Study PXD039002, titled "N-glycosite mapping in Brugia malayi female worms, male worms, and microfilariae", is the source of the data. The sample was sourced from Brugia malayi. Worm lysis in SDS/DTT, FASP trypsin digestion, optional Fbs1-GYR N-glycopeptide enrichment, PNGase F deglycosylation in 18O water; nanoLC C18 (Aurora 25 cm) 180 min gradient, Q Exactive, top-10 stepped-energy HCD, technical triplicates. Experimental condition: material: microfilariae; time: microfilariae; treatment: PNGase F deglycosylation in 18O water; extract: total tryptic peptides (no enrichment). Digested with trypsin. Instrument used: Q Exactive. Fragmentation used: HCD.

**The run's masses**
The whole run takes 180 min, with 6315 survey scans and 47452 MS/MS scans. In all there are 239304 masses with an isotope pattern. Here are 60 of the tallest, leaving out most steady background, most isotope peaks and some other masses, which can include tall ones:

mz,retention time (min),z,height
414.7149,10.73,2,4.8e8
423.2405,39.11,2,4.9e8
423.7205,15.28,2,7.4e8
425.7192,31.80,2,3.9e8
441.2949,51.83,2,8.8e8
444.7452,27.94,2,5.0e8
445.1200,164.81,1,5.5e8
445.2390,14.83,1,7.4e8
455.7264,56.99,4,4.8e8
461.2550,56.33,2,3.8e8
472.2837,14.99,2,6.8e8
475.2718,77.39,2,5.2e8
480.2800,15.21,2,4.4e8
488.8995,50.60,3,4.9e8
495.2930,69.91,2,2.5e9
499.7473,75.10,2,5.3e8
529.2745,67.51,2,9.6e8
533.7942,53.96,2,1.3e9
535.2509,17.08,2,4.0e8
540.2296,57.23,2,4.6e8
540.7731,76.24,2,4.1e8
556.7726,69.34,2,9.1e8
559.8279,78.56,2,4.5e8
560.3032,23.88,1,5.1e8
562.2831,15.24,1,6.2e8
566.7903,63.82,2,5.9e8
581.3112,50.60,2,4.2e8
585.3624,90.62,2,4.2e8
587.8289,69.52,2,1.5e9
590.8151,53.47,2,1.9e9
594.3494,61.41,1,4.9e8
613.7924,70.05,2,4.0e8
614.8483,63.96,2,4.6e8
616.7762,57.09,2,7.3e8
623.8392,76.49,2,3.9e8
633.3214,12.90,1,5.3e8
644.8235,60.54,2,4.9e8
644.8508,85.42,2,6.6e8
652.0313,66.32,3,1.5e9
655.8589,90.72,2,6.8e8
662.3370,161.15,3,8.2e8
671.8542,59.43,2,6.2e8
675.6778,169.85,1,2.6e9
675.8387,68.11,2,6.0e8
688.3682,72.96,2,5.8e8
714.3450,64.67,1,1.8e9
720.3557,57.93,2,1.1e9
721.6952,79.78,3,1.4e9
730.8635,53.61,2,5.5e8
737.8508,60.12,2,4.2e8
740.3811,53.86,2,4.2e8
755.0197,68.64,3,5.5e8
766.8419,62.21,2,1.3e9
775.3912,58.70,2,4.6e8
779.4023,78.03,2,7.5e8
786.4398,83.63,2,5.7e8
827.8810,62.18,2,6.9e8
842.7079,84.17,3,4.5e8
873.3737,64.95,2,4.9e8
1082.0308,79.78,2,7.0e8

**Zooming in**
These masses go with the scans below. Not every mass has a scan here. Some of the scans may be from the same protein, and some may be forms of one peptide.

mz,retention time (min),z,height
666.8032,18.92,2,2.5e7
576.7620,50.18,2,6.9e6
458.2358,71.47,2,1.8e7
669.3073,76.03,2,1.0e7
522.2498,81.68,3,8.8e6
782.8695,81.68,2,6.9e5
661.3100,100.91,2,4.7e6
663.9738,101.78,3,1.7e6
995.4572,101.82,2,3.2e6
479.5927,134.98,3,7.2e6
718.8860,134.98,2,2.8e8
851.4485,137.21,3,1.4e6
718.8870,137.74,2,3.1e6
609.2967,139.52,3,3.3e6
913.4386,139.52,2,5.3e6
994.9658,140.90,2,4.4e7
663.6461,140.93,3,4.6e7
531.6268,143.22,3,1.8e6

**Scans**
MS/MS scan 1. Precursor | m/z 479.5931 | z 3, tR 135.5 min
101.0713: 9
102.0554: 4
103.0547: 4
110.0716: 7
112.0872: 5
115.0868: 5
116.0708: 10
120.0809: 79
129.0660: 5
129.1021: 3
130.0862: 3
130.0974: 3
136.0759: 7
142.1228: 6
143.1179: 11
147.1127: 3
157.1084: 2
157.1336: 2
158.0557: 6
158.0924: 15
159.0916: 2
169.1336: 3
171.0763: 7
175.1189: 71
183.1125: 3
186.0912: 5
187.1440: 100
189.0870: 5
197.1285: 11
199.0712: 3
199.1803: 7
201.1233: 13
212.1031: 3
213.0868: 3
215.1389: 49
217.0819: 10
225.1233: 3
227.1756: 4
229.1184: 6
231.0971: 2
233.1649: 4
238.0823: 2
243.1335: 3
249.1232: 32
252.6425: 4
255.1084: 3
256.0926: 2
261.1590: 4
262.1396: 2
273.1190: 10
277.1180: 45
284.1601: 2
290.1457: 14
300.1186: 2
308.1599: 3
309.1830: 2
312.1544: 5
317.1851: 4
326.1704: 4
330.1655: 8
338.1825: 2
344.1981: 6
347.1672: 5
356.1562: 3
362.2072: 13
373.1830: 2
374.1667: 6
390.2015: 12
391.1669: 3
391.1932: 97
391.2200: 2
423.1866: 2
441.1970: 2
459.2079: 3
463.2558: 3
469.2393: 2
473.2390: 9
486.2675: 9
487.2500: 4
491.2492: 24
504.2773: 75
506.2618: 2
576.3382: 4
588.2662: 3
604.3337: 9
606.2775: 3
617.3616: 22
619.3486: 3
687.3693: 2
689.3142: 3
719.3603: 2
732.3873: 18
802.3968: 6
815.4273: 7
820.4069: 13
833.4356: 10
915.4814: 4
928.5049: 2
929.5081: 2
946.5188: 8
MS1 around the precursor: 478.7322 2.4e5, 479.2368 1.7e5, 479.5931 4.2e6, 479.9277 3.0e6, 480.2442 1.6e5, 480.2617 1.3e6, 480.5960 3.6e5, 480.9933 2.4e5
Best hit: TLFEITDLLTDR
Posterior probability: 0.99
Other contenders: -
Source protein: Bm10631 (17DIII, Q71TT6)
Annotated peaks:
- 102.06: imm. E
- 112.09: imm. R-NH3
- 120.08: imm. F
- 157.11: y1-H2O
- 158.09: y1-NH3
- 175.12: y1
- 187.14: a2
- 189.09: TD-CO internal
- 197.13: b2-H2O
- 199.07: TD-H2O internal
- 199.18: LL-CO internal
- 201.12: DL-CO internal
- 215.14: b2
- 217.08: TD internal
- 225.12: EI-H2O internal
- 227.18: LL internal
- 229.12: DL internal
- 233.16: LF-CO internal
- 243.13: EI internal
- 249.12: FE-CO internal
- 252.64: y4 2+
- 261.16: LF internal
- 273.12: y2-NH3
- 277.12: FE internal
- 290.15: y2
- 309.18: y5 2+
- 312.15: ITD-H2O internal
- 330.17: ITD internal
- 344.20: b3-H2O
- 362.21: b3
- 373.18: y3-H2O
- 374.17: y3-NH3
- 390.20: LFE internal
- 391.19: y3
- 459.21: EITD internal
- 463.26: a4
- 473.24: b4-H2O
- 486.27: y4-H2O
- 487.25: y4-NH3
- 491.25: b4
- 504.28: y4
- 576.34: a5
- 604.33: b5
- 617.36: y5
- 687.37: b6-H2O
- 732.39: y6
- 802.40: b7-H2O
- 815.43: y7-H2O
- 820.41: b7
- 833.44: y7
- 915.48: b8-H2O
- 928.50: y8-H2O
- 929.51: y8-H2O 13C
- 946.52: y8

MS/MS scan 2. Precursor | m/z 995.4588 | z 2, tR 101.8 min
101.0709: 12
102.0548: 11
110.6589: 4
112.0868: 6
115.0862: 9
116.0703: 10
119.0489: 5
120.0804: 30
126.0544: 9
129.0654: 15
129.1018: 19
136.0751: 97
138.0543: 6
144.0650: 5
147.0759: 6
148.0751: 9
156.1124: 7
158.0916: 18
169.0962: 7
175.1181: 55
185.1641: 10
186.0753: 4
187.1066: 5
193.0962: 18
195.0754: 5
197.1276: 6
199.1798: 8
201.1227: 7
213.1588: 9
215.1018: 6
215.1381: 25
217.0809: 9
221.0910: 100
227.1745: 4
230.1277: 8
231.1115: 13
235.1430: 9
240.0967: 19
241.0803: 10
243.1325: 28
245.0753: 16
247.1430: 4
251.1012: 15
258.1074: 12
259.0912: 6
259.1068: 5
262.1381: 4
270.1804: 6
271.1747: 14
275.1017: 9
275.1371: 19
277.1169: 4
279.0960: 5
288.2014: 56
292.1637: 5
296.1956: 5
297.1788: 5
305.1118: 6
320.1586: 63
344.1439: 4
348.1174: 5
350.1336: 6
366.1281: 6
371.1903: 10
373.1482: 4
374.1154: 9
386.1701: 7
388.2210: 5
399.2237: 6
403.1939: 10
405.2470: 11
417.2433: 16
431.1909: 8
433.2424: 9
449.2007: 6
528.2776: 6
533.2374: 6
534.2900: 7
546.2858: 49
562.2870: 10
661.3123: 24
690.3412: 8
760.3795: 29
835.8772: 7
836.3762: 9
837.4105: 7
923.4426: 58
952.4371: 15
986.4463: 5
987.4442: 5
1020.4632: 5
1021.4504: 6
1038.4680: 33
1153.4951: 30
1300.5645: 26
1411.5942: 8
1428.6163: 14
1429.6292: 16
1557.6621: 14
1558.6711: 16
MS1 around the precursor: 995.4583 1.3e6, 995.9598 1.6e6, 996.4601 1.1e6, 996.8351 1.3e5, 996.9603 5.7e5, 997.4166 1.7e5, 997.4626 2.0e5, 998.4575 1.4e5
Best hit: YGVLEQFDN(+0.98)YVDEELR
Posterior probability: 0.99
Other contenders: -
Source protein: Bm10631 (17DIII, Q71TT6)
Annotated peaks:
- 101.07: imm. Q
- 102.05: imm. E
- 112.09: imm. R-NH3
- 120.08: imm. F
- 136.08: imm. Y
- 158.09: y1-NH3
- 175.12: y1
- 185.16: VL-CO internal
- 187.11: VD-CO internal
- 193.10: a2
- 213.16: VL internal
- 215.10: VD internal
- 215.14: LE-CO internal
- 217.08: DE-CO internal
- 221.09: b2
- 240.10: EQ-H2O internal
- 241.08: EE-H2O internal
- 243.13: LE internal
- 245.08: DE internal
- 251.10: N(+0.98)Y-CO internal
- 258.11: EQ internal
- 259.09: EE internal
- 270.18: GVL internal
- 271.17: y2-NH3
- 279.10: N(+0.98)Y internal
- 288.20: y2
- 292.16: a3
- 320.16: b3
- 344.14: VDE internal
- 371.19: LEQ internal
- 374.12: DEE internal
- 399.22: GVLE internal
- 405.25: a4
- 417.24: y3
- 433.24: b4
- 528.28: y4-H2O
- 534.29: a5
- 546.29: y4
- 562.29: b5
- 661.31: y5
- 690.34: b6
- 760.38: y6
- 835.88: y13 2+
- 836.38: y13 2+ 13C
- 837.41: b7
- 923.44: y7
- 952.44: b8
- 986.45: precursor-H2O 2+
- 1020.46: y8-H2O
- 1021.45: y8-NH3
- 1038.47: y8
- 1153.50: y9
- 1300.56: y10
- 1411.59: y11-NH3
- 1428.62: y11
- 1429.63: y11 13C
- 1557.66: y12
- 1558.67: y12 13C

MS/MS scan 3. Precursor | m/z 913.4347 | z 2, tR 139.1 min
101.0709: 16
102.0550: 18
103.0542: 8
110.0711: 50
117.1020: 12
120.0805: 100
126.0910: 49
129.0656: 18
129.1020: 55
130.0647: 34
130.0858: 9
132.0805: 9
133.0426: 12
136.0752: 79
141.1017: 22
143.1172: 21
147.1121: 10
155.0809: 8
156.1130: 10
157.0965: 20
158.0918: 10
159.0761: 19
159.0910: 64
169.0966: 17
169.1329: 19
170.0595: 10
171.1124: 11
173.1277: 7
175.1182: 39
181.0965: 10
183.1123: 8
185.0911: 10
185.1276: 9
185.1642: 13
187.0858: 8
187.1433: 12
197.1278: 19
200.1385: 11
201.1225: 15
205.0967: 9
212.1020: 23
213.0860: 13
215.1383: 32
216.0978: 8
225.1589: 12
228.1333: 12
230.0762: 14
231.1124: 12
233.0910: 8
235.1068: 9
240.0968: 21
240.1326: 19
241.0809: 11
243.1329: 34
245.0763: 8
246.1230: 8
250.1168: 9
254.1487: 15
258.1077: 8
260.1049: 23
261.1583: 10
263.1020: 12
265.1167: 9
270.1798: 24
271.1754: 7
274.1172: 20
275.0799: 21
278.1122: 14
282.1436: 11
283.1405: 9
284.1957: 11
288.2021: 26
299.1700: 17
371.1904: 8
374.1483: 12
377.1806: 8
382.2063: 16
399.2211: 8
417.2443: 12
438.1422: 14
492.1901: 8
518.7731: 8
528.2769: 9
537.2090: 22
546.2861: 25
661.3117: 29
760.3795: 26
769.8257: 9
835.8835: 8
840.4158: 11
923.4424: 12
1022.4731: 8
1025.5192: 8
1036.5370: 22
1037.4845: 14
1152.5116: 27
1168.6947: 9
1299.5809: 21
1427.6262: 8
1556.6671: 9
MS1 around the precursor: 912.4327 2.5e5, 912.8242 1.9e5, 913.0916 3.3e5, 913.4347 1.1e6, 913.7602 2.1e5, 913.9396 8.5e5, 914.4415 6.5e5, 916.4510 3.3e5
Relative to scan 2, the neutral mass is about 164.05 Da lighter. Recurring here: that scan's y1, y2, y3, y4, y5, y6 and y7.
Best hit: GVLEQFDNYVDEELR
Posterior probability: 0.99
Other contenders: -
Source protein: Bm10631 (17DIII, Q71TT6)
Annotated peaks:
- 101.07: imm. Q
- 102.06: imm. E
- 120.08: imm. F
- 129.10: a2
- 136.08: imm. Y
- 157.10: b2
- 158.09: y1-NH3
- 175.12: y1
- 270.18: b3
- 271.18: y2-NH3
- 288.20: y2
- 371.19: LEQ internal
- 377.18: NYV internal
- 399.22: b4
- 417.24: y3
- 528.28: y4-H2O
- 546.29: y4
- 661.31: y5
- 760.38: y6
- 923.44: y7
- 1037.48: y8
- 1152.51: y9
- 1299.58: y10
- 1427.63: y11
- 1556.67: y12

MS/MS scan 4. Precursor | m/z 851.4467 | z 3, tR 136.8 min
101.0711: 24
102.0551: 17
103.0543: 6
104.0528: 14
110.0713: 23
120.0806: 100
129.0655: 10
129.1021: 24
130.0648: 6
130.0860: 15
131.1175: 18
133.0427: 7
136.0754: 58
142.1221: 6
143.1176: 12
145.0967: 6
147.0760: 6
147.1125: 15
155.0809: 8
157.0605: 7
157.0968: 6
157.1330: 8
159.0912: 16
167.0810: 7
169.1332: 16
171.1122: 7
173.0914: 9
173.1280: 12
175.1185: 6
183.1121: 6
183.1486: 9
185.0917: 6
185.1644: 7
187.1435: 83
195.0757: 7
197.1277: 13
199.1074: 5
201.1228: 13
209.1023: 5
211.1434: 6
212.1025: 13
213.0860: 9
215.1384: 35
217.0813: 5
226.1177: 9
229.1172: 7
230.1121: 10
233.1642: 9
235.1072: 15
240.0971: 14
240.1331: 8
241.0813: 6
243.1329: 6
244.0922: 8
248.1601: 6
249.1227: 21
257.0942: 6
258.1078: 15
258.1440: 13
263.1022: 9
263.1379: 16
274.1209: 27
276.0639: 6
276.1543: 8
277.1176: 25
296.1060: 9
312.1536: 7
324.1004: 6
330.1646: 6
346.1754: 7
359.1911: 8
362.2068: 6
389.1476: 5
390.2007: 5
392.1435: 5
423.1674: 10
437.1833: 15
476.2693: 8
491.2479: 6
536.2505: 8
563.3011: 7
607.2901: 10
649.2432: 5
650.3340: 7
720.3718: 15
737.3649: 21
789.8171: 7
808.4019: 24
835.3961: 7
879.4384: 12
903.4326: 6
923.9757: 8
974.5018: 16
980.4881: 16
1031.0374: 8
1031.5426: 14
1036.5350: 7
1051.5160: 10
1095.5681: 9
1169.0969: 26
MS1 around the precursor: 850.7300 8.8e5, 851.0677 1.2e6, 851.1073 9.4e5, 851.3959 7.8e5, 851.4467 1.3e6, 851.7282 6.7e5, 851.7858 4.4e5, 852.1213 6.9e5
Best hit: TLFEITDLLTDRDTAQQTIQTK at M+1
Posterior probability: 0.90
Other contenders: -
Source protein: Bm10631 (17DIII, Q71TT6)
Annotated peaks:
- 101.07: imm. Q
- 102.06: imm. E
- 120.08: imm. F
- 129.10: y1-H2O
- 130.09: y1-NH3
- 147.11: y1
- 187.14: a2
- 197.13: b2-H2O
- 215.14: b2
- 248.16: y2
- 312.15: ITD-H2O internal
- 330.16: ITD internal
- 359.19: y3-NH3
- 362.21: b3
- 390.20: LFE internal
- 491.25: b4
- 923.98: y16 2+
- 974.50: y17 2+
- 1031.04: y18 2+
- 1031.54: y18 2+ 13C
- 1095.57: y19 2+
- 1169.10: y20 2+

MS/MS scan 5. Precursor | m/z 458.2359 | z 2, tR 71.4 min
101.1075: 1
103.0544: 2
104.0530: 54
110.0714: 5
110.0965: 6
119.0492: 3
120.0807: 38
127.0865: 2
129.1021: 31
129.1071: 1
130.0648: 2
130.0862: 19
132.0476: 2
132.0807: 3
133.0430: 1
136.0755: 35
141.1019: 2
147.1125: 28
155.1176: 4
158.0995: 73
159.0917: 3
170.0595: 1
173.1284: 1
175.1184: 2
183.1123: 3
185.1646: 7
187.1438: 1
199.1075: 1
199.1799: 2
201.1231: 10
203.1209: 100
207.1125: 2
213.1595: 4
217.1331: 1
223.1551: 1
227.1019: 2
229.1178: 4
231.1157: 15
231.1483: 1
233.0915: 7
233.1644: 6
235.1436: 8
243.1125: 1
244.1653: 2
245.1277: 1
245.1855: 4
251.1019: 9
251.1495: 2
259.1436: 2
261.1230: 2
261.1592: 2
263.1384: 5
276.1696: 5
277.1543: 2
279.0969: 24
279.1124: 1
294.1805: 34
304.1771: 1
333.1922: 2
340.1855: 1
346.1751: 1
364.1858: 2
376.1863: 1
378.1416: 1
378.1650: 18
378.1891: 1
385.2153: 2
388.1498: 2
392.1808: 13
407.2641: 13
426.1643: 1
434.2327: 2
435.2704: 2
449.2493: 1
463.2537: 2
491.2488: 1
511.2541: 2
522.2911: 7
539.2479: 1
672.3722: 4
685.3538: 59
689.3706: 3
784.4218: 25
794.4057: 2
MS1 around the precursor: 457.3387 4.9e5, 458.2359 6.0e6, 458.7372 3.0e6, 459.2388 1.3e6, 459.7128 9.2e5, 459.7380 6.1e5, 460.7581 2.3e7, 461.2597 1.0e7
Best hit: MVYDIFK
Posterior probability: 0.99
Other contenders: -
Source protein: Bm10631 (17DIII, Q71TT6)
Annotated peaks:
- 101.11: imm. K
- 104.05: imm. M
- 120.08: imm. F
- 129.10: y1-H2O
- 130.09: y1-NH3
- 136.08: imm. Y
- 147.11: y1
- 201.12: DI-CO internal
- 203.12: a2
- 229.12: DI internal
- 231.12: b2
- 233.16: IF-CO internal
- 235.14: VY-CO internal
- 251.10: YD-CO internal
- 261.16: IF internal
- 263.14: VY internal
- 276.17: y2-H2O
- 277.15: y2-NH3
- 279.10: YD internal
- 294.18: y2
- 376.19: DIF internal
- 378.17: VYD internal
- 392.18: YDI internal
- 407.26: y3
- 491.25: VYDI internal
- 522.29: y4
- 539.25: YDIF internal
- 685.35: y5
- 784.42: y6

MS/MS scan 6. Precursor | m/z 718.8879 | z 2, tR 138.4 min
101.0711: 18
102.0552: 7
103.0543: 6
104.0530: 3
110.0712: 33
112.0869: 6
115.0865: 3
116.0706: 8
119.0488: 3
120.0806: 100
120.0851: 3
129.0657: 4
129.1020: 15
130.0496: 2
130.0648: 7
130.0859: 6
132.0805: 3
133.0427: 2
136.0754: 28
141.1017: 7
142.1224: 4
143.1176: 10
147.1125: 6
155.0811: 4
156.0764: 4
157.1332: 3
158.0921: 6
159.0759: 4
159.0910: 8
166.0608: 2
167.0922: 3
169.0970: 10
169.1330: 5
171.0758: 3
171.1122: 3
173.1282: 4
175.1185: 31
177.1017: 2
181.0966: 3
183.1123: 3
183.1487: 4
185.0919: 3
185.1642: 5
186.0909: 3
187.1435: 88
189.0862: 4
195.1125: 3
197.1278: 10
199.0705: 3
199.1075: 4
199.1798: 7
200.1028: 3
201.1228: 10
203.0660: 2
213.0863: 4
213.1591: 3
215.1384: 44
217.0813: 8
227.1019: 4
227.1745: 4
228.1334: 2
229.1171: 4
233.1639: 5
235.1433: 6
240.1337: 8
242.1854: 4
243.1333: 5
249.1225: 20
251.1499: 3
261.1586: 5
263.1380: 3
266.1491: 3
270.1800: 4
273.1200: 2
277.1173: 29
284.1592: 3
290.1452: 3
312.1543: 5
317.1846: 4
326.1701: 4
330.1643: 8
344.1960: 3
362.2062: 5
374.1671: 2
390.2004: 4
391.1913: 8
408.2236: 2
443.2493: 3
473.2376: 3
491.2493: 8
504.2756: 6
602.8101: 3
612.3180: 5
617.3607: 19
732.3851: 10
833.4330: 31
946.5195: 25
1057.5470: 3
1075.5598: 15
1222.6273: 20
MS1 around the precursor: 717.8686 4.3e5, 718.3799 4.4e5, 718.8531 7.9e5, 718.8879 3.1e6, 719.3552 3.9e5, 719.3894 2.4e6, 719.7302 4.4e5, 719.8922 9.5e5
Same neutral mass as scan 1, at another charge, but 3 min later. Shared peaks include scan 1's y1, y2, y3, y4, y5, y6, y7 and y8.
Best hit: TLFEITDLLTDR
Posterior probability: 0.99
Other contenders: -
Source protein: Bm10631 (17DIII, Q71TT6)
Annotated peaks:
- 102.06: imm. E
- 112.09: imm. R-NH3
- 120.08: imm. F
- 158.09: y1-NH3
- 175.12: y1
- 187.14: a2
- 189.09: TD-CO internal
- 197.13: b2-H2O
- 199.07: TD-H2O internal
- 199.18: LL-CO internal
- 201.12: DL-CO internal
- 215.14: b2
- 217.08: TD internal
- 227.17: LL internal
- 229.12: DL internal
- 233.16: LF-CO internal
- 243.13: EI internal
- 249.12: FE-CO internal
- 261.16: LF internal
- 273.12: y2-NH3
- 277.12: FE internal
- 290.15: y2
- 312.15: ITD-H2O internal
- 330.16: ITD internal
- 344.20: b3-H2O
- 362.21: b3
- 374.17: y3-NH3
- 390.20: LFE internal
- 391.19: y3
- 443.25: ITDL internal
- 473.24: b4-H2O
- 491.25: b4
- 504.28: y4
- 602.81: y10-H2O 2+
- 617.36: y5
- 732.39: y6
- 833.43: y7
- 946.52: y8
- 1057.55: y9-H2O
- 1075.56: y9
- 1222.63: y10

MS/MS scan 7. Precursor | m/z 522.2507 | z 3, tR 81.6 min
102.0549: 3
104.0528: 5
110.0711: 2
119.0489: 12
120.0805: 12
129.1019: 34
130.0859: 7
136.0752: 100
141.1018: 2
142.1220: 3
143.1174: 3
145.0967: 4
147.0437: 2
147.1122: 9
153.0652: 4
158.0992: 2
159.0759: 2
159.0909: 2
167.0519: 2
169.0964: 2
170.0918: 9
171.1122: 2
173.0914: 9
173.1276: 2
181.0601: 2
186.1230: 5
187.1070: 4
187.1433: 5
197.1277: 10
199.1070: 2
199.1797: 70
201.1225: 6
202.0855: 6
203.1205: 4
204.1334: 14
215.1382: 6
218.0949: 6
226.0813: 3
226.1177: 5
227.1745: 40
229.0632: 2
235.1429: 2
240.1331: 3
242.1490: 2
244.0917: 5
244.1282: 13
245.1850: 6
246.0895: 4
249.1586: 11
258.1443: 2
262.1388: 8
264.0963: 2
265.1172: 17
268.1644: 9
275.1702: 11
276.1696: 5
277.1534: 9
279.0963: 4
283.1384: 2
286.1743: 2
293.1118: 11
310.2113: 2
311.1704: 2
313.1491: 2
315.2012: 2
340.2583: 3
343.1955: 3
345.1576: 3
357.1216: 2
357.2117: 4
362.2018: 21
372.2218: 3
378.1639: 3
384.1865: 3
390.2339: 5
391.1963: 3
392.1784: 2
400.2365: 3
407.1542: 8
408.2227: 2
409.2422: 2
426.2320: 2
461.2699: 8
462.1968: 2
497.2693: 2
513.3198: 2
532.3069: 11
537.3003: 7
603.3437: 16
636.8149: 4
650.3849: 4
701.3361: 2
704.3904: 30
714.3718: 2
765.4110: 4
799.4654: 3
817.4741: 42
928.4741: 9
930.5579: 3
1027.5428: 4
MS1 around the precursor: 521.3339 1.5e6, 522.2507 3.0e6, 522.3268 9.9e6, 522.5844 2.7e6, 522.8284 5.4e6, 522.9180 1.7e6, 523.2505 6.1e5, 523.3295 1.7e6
Best hit: YENMVYDIFKDK
Posterior probability: 0.99
Other contenders: -
Source protein: Bm10631 (17DIII, Q71TT6)
Annotated peaks:
- 102.05: imm. E
- 104.05: imm. M
- 120.08: imm. F
- 129.10: y1-H2O
- 130.09: y1-NH3
- 136.08: imm. Y
- 147.11: y1
- 187.11: y3-NH3 2+
- 244.13: y2-H2O
- 262.14: y2
- 265.12: a2
- 293.11: b2
- 345.16: NMV internal
- 372.22: y3-H2O
- 378.16: VYD internal
- 390.23: y3
- 391.20: FKD internal
- 392.18: YDI internal
- 407.15: b3
- 537.30: y4
- 636.81: y10 2+
- 650.38: y5
- 701.34: y11 2+
- 765.41: y6
- 928.47: y7
- 1027.54: y8
Probable second peptide in the scan: LLLTAAVSAGK (2+, m/z 522.33): y2 204.13, b2 227.17, y3 275.17, b3 340.26, y4 362.20, y5 461.27, y6 532.31, y7 603.34, y8 704.39, y9 817.47, y10 930.56

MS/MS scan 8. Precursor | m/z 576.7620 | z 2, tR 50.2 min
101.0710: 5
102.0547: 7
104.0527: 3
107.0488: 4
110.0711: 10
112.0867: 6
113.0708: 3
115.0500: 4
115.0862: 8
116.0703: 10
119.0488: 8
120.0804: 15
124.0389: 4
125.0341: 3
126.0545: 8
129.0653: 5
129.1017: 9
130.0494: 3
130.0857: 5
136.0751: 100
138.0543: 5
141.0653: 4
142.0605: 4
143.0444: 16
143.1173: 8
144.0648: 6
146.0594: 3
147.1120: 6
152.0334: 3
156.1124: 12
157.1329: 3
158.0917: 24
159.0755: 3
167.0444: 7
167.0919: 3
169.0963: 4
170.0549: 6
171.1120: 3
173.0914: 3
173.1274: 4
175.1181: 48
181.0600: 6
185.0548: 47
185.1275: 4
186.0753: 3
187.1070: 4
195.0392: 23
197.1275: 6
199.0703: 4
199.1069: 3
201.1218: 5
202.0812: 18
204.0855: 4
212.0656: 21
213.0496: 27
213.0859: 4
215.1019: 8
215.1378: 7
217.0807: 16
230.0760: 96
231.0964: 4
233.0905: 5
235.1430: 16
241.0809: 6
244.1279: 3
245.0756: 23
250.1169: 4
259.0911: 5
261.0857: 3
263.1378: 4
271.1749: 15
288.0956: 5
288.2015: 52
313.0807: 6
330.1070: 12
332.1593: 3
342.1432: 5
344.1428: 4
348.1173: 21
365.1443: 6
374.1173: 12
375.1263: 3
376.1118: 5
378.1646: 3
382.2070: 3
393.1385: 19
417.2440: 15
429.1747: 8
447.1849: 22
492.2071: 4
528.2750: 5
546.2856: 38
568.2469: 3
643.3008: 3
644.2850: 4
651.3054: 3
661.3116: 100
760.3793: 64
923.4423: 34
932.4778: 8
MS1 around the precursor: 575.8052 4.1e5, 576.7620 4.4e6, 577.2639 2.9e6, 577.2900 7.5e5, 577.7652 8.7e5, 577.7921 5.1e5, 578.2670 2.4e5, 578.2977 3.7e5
Compared with scan 3, this peptide measures about 673.35 Da lighter. Shared peaks include scan 3's y1, y2, y3, y4, y5, y6 and y7.
Best hit: DNYVDEELR
Posterior probability: 0.99
Other contenders: -
Source protein: Bm10631 (17DIII, Q71TT6)
Annotated peaks:
- 102.05: imm. E
- 112.09: imm. R-NH3
- 136.08: imm. Y
- 158.09: y1-NH3
- 175.12: y1
- 187.11: VD-CO internal
- 202.08: a2
- 212.07: b2-H2O
- 213.05: b2-NH3
- 215.10: VD internal
- 217.08: DE-CO internal
- 230.08: b2
- 231.10: EE-CO internal
- 235.14: YV-CO internal
- 241.08: EE-H2O internal
- 245.08: DE internal
- 259.09: EE internal
- 263.14: YV internal
- 271.17: y2-NH3
- 288.20: y2
- 344.14: VDE internal
- 365.14: a3
- 374.12: DEE internal
- 375.13: b3-H2O
- 376.11: b3-NH3
- 378.16: YVD internal
- 393.14: b3
- 417.24: y3
- 492.21: b4
- 528.28: y4-H2O
- 546.29: y4
- 568.25: precursor-NH3 2+
- 643.30: y5-H2O
- 644.29: y5-NH3
- 661.31: y5
- 760.38: y6
- 923.44: y7

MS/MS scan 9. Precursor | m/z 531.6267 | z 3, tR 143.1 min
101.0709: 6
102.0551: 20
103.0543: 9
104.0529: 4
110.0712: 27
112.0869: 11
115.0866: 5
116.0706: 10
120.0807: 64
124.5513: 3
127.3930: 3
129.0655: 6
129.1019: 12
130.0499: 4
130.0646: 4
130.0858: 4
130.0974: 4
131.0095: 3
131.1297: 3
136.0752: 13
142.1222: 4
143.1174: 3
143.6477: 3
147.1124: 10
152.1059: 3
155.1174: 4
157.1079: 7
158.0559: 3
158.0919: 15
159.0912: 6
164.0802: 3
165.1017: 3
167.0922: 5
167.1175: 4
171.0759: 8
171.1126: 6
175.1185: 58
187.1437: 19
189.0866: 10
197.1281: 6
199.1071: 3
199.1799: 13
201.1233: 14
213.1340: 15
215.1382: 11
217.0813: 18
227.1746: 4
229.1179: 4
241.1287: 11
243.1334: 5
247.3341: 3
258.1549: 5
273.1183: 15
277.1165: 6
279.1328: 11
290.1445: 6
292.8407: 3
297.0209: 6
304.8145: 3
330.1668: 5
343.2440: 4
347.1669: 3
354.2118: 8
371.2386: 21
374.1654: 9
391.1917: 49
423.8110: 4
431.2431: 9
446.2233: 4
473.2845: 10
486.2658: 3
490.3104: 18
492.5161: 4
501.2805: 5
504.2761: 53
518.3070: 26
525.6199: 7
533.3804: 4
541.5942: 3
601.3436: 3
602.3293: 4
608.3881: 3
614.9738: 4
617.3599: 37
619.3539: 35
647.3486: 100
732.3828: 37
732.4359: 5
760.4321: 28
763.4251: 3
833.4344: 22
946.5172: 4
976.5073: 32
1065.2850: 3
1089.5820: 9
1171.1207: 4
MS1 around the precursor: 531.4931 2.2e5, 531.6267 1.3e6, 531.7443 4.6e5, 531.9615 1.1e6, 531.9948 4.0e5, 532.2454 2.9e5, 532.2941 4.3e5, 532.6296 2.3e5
Compared with scan 6, the neutral mass is about 156.10 Da heavier. Recurring here: that scan's y1, y2, y3, y4, y5, y6, y7 and y8. Shifted by that mass: that scan's b2 to 371.24 (b3 here), b3 to 518.31 (b4 here), b4 to 647.35 (b5 here).
Best hit: RTLFEITDLLTDR
Posterior probability: 0.99
Other contenders: -
Source protein: Bm10631 (17DIII, Q71TT6)
Annotated peaks:
- 102.06: imm. E
- 112.09: imm. R-NH3
- 120.08: imm. F
- 157.11: y1-H2O
- 158.09: y1-NH3
- 175.12: y1
- 187.14: TL-CO internal
- 189.09: TD-CO internal
- 197.13: TL-H2O internal
- 199.18: LL-CO internal
- 201.12: DL-CO internal
- 215.14: TL internal
- 217.08: TD internal
- 227.17: LL internal
- 229.12: DL internal
- 241.13: b2-NH3
- 243.13: EI internal
- 258.15: b2
- 273.12: y2-NH3
- 277.12: FE internal
- 290.14: y2
- 330.17: ITD internal
- 343.24: a3
- 354.21: b3-NH3
- 371.24: b3
- 374.17: y3-NH3
- 391.19: y3
- 431.24: b7 2+
- 486.27: y4-H2O
- 490.31: a4
- 501.28: b4-NH3
- 504.28: y4
- 518.31: b4
- 525.62: precursor-H2O 3+
- 617.36: y5
- 619.35: a5
- 647.35: b5
- 732.38: y6
- 732.44: a6
- 760.43: b6
- 833.43: y7
- 946.52: y8
- 976.51: b8
- 1089.58: b9

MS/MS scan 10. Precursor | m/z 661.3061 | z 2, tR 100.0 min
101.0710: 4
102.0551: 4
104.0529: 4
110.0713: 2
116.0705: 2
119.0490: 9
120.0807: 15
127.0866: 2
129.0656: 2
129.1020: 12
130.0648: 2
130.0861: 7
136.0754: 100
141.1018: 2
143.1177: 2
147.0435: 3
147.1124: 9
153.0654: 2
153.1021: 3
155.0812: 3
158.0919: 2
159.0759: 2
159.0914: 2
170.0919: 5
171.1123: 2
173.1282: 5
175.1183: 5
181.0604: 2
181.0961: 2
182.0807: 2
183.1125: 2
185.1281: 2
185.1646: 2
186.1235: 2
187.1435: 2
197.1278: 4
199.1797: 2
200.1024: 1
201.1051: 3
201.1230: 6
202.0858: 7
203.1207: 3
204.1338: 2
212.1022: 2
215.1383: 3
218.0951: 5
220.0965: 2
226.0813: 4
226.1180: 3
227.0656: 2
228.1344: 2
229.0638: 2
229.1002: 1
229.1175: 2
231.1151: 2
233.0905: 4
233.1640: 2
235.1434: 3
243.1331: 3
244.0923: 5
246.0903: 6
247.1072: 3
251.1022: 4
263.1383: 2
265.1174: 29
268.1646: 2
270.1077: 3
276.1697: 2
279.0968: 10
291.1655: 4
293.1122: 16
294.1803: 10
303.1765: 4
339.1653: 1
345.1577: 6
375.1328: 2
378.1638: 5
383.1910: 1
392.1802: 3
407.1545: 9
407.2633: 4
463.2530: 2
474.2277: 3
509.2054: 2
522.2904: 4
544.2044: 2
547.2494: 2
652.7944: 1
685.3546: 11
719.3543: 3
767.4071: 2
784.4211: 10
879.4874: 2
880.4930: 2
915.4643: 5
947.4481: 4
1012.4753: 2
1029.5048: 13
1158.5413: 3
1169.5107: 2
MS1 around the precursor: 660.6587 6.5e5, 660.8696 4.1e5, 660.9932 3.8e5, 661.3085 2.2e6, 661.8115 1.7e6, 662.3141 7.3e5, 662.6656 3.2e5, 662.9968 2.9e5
Compared with scan 7, this peptide measures about 243.13 Da lighter. The peaks in common include scan 7's b2, b3 and y1. Shifted by that mass: scan 7's y5 to 407.26 (y3 here), y6 to 522.29 (y4 here), y7 to 685.35 (y5 here), y8 to 784.42 (y6 here).
Best hit: YENMVYDIFK
Posterior probability: 0.90
Other contenders: -
Source protein: Bm10631 (17DIII, Q71TT6)
Annotated peaks:
- 102.06: imm. E
- 104.05: imm. M
- 120.08: imm. F
- 129.10: y1-H2O
- 130.09: y1-NH3
- 136.08: imm. Y
- 147.11: y1
- 201.12: DI-CO internal
- 203.12: MV-CO internal
- 218.10: NM-CO internal
- 226.08: EN-H2O internal
- 229.12: DI internal
- 231.12: MV internal
- 235.14: VY-CO internal
- 244.09: EN internal
- 246.09: NM internal
- 251.10: YD-CO internal
- 263.14: VY internal
- 265.12: a2
- 276.17: y2-H2O
- 279.10: YD internal
- 293.11: b2
- 294.18: y2
- 345.16: NMV internal
- 375.13: ENM internal
- 378.16: VYD internal
- 392.18: YDI internal
- 407.15: b3
- 407.26: y3
- 509.21: MVYD internal
- 522.29: y4
- 652.79: precursor-NH3 2+
- 685.35: y5
- 784.42: y6
- 915.46: y7
- 1012.48: y8-NH3
- 1029.50: y8
- 1158.54: y9

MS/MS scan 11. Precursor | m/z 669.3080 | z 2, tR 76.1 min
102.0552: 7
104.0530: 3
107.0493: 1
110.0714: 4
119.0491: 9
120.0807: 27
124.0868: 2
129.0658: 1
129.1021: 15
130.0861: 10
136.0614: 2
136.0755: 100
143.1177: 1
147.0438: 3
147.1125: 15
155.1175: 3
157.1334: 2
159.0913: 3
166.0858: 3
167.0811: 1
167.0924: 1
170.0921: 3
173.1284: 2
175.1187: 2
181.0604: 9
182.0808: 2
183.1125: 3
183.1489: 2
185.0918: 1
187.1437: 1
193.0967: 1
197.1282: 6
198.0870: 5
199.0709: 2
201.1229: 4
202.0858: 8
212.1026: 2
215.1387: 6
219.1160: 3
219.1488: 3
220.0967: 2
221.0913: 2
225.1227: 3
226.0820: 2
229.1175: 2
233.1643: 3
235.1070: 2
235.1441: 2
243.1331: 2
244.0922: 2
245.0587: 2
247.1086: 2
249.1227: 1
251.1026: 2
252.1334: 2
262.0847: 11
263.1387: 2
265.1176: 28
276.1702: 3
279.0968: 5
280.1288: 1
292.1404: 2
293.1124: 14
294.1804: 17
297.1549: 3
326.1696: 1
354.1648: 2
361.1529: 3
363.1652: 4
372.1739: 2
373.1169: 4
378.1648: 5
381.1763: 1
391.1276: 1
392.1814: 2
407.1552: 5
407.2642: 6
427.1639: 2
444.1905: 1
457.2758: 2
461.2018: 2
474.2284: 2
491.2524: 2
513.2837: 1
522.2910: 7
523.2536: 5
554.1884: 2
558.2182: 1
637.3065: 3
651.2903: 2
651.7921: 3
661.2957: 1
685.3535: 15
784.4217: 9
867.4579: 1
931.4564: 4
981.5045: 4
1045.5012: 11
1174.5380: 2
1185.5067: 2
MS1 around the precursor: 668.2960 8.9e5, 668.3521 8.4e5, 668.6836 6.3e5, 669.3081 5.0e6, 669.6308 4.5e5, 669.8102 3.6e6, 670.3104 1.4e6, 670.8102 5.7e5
Relative to scan 10, the neutral mass is about 16.00 Da heavier. Shared peaks include scan 10's b2, b3, y1, y2, y3, y4, y5 and y6. Moved by the same mass: that scan's y7 to 931.46, y8 to 1045.50, y9 to 1174.54.
Best hit: YENM(+15.99)VYDIFK
Posterior probability: 0.99
Other contenders: -
Source protein: Bm10631 (17DIII, Q71TT6)
Annotated peaks:
- 102.06: imm. E
- 104.05: imm. M
- 120.08: imm. F
- 129.10: y1-H2O
- 130.09: y1-NH3
- 136.08: imm. Y
- 147.11: y1
- 201.12: DI-CO internal
- 219.12: M(+15.99)V-CO internal
- 226.08: EN-H2O internal
- 229.12: DI internal
- 235.14: VY-CO internal
- 244.09: EN internal
- 247.11: M(+15.99)V internal
- 251.10: YD-CO internal
- 262.08: NM(+15.99) internal
- 263.14: VY internal
- 265.12: a2
- 276.17: y2-H2O
- 279.10: YD internal
- 293.11: b2
- 294.18: y2
- 361.15: NM(+15.99)V internal
- 373.12: ENM(+15.99)-H2O internal
- 378.16: VYD internal
- 391.13: ENM(+15.99) internal
- 392.18: YDI internal
- 407.16: b3
- 407.26: y3
- 491.25: y8-CH4SO 2+
- 522.29: y4
- 523.25: y8 2+
- 554.19: b4
- 637.31: precursor-CH4SO 2+
- 685.35: y5
- 784.42: y6
- 867.46: y7-CH4SO
- 931.46: y7
- 981.50: y8-CH4SO
- 1045.50: y8
- 1174.54: y9

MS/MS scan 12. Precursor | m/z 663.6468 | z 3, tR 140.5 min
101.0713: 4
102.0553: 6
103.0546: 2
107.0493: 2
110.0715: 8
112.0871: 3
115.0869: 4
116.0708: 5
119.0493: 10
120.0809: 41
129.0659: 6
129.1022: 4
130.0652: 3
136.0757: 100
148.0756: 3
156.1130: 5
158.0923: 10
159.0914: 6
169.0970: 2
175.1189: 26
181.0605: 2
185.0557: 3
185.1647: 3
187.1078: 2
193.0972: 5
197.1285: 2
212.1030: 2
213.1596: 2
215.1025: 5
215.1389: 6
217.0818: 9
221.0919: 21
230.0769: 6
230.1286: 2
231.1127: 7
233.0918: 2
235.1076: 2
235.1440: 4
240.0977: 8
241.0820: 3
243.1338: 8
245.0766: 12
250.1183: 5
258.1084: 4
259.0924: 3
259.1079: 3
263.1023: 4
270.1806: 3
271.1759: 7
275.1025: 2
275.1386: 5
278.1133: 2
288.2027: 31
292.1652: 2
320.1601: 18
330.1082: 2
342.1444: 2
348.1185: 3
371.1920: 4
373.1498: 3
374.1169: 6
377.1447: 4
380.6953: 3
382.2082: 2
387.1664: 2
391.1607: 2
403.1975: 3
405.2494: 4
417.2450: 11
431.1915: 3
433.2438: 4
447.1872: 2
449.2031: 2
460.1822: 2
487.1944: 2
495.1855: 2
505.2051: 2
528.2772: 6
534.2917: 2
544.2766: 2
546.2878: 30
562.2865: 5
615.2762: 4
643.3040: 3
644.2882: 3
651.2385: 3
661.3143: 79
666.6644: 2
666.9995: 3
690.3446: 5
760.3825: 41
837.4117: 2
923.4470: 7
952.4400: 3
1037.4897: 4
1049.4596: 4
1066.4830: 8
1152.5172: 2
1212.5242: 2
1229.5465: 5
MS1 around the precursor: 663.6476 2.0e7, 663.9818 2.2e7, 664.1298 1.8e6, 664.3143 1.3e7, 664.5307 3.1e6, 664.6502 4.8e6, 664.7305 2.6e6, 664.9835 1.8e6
Compared with scan 2, the neutral mass is about 0.98 Da lighter. Shared peaks include scan 2's b8, y1, y2, y3, y4, y5, y6 and y7. Moved by the same mass: scan 2's y8 to 1037.49, y9 to 1152.52.
Best hit: YGVLEQFDNYVDEELR
Posterior probability: 0.99
Other contenders: -
Source protein: Bm10631 (17DIII, Q71TT6)
Annotated peaks:
- 101.07: imm. Q
- 102.06: imm. E
- 112.09: imm. R-NH3
- 120.08: imm. F
- 136.08: imm. Y
- 158.09: y1-NH3
- 175.12: y1
- 185.16: VL-CO internal
- 187.11: VD-CO internal
- 193.10: a2
- 213.16: VL internal
- 215.10: VD internal
- 215.14: LE-CO internal
- 217.08: DE-CO internal
- 221.09: b2
- 230.08: DN internal
- 235.11: FD-CO internal
- 240.10: EQ-H2O internal
- 241.08: EE-H2O internal
- 243.13: LE internal
- 245.08: DE internal
- 250.12: NY-CO internal
- 258.11: EQ internal
- 259.09: EE internal
- 263.10: FD internal
- 270.18: GVL internal
- 271.18: y2-NH3
- 278.11: NY internal
- 288.20: y2
- 292.17: a3
- 320.16: b3
- 371.19: LEQ internal
- 374.12: DEE internal
- 377.14: FDN internal
- 380.70: y6 2+
- 391.16: QFD internal
- 405.25: a4
- 417.25: y3
- 433.24: b4
- 505.21: QFDN internal
- 528.28: y4-H2O
- 534.29: a5
- 544.28: b5-H2O
- 546.29: y4
- 562.29: b5
- 643.30: y5-H2O
- 644.29: y5-NH3
- 661.31: y5
- 690.34: b6
- 760.38: y6
- 837.41: b7
- 923.45: y7
- 952.44: b8
- 1037.49: y8
- 1049.46: b9-NH3
- 1066.48: b9
- 1152.52: y9
- 1212.52: b10-NH3
- 1229.55: b10

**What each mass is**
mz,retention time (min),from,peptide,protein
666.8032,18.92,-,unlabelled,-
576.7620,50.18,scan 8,DNYVDEELR,17DIII
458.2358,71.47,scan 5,MVYDIFK,17DIII
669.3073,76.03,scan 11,YENM(+15.99)VYDIFK,17DIII
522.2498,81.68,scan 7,YENMVYDIFKDK,17DIII
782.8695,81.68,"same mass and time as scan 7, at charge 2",YENMVYDIFKDK,17DIII
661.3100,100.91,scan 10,YENMVYDIFK,17DIII
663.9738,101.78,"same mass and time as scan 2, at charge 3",YGVLEQFDN(+0.98)YVDEELR,17DIII
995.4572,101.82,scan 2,YGVLEQFDN(+0.98)YVDEELR,17DIII
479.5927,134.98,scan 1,TLFEITDLLTDR,17DIII
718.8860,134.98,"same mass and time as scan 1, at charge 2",TLFEITDLLTDR,17DIII
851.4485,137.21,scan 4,TLFEITDLLTDRDTAQQTIQTK at M+1,17DIII
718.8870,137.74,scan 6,TLFEITDLLTDR,17DIII
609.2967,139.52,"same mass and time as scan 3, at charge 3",GVLEQFDNYVDEELR,17DIII
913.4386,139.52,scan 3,GVLEQFDNYVDEELR,17DIII
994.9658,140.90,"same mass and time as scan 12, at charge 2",YGVLEQFDNYVDEELR,17DIII
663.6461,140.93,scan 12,YGVLEQFDNYVDEELR,17DIII
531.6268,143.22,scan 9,RTLFEITDLLTDR,17DIII

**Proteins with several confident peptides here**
- Scans 1, 2, 3, 4, 5, 6, 7, 8, 9, 10, 11 and 12: 9 peptides of Bm10631 (17DIII, Q71TT6). These scans cover residues 76-103 and 115-137 of its 206 residues.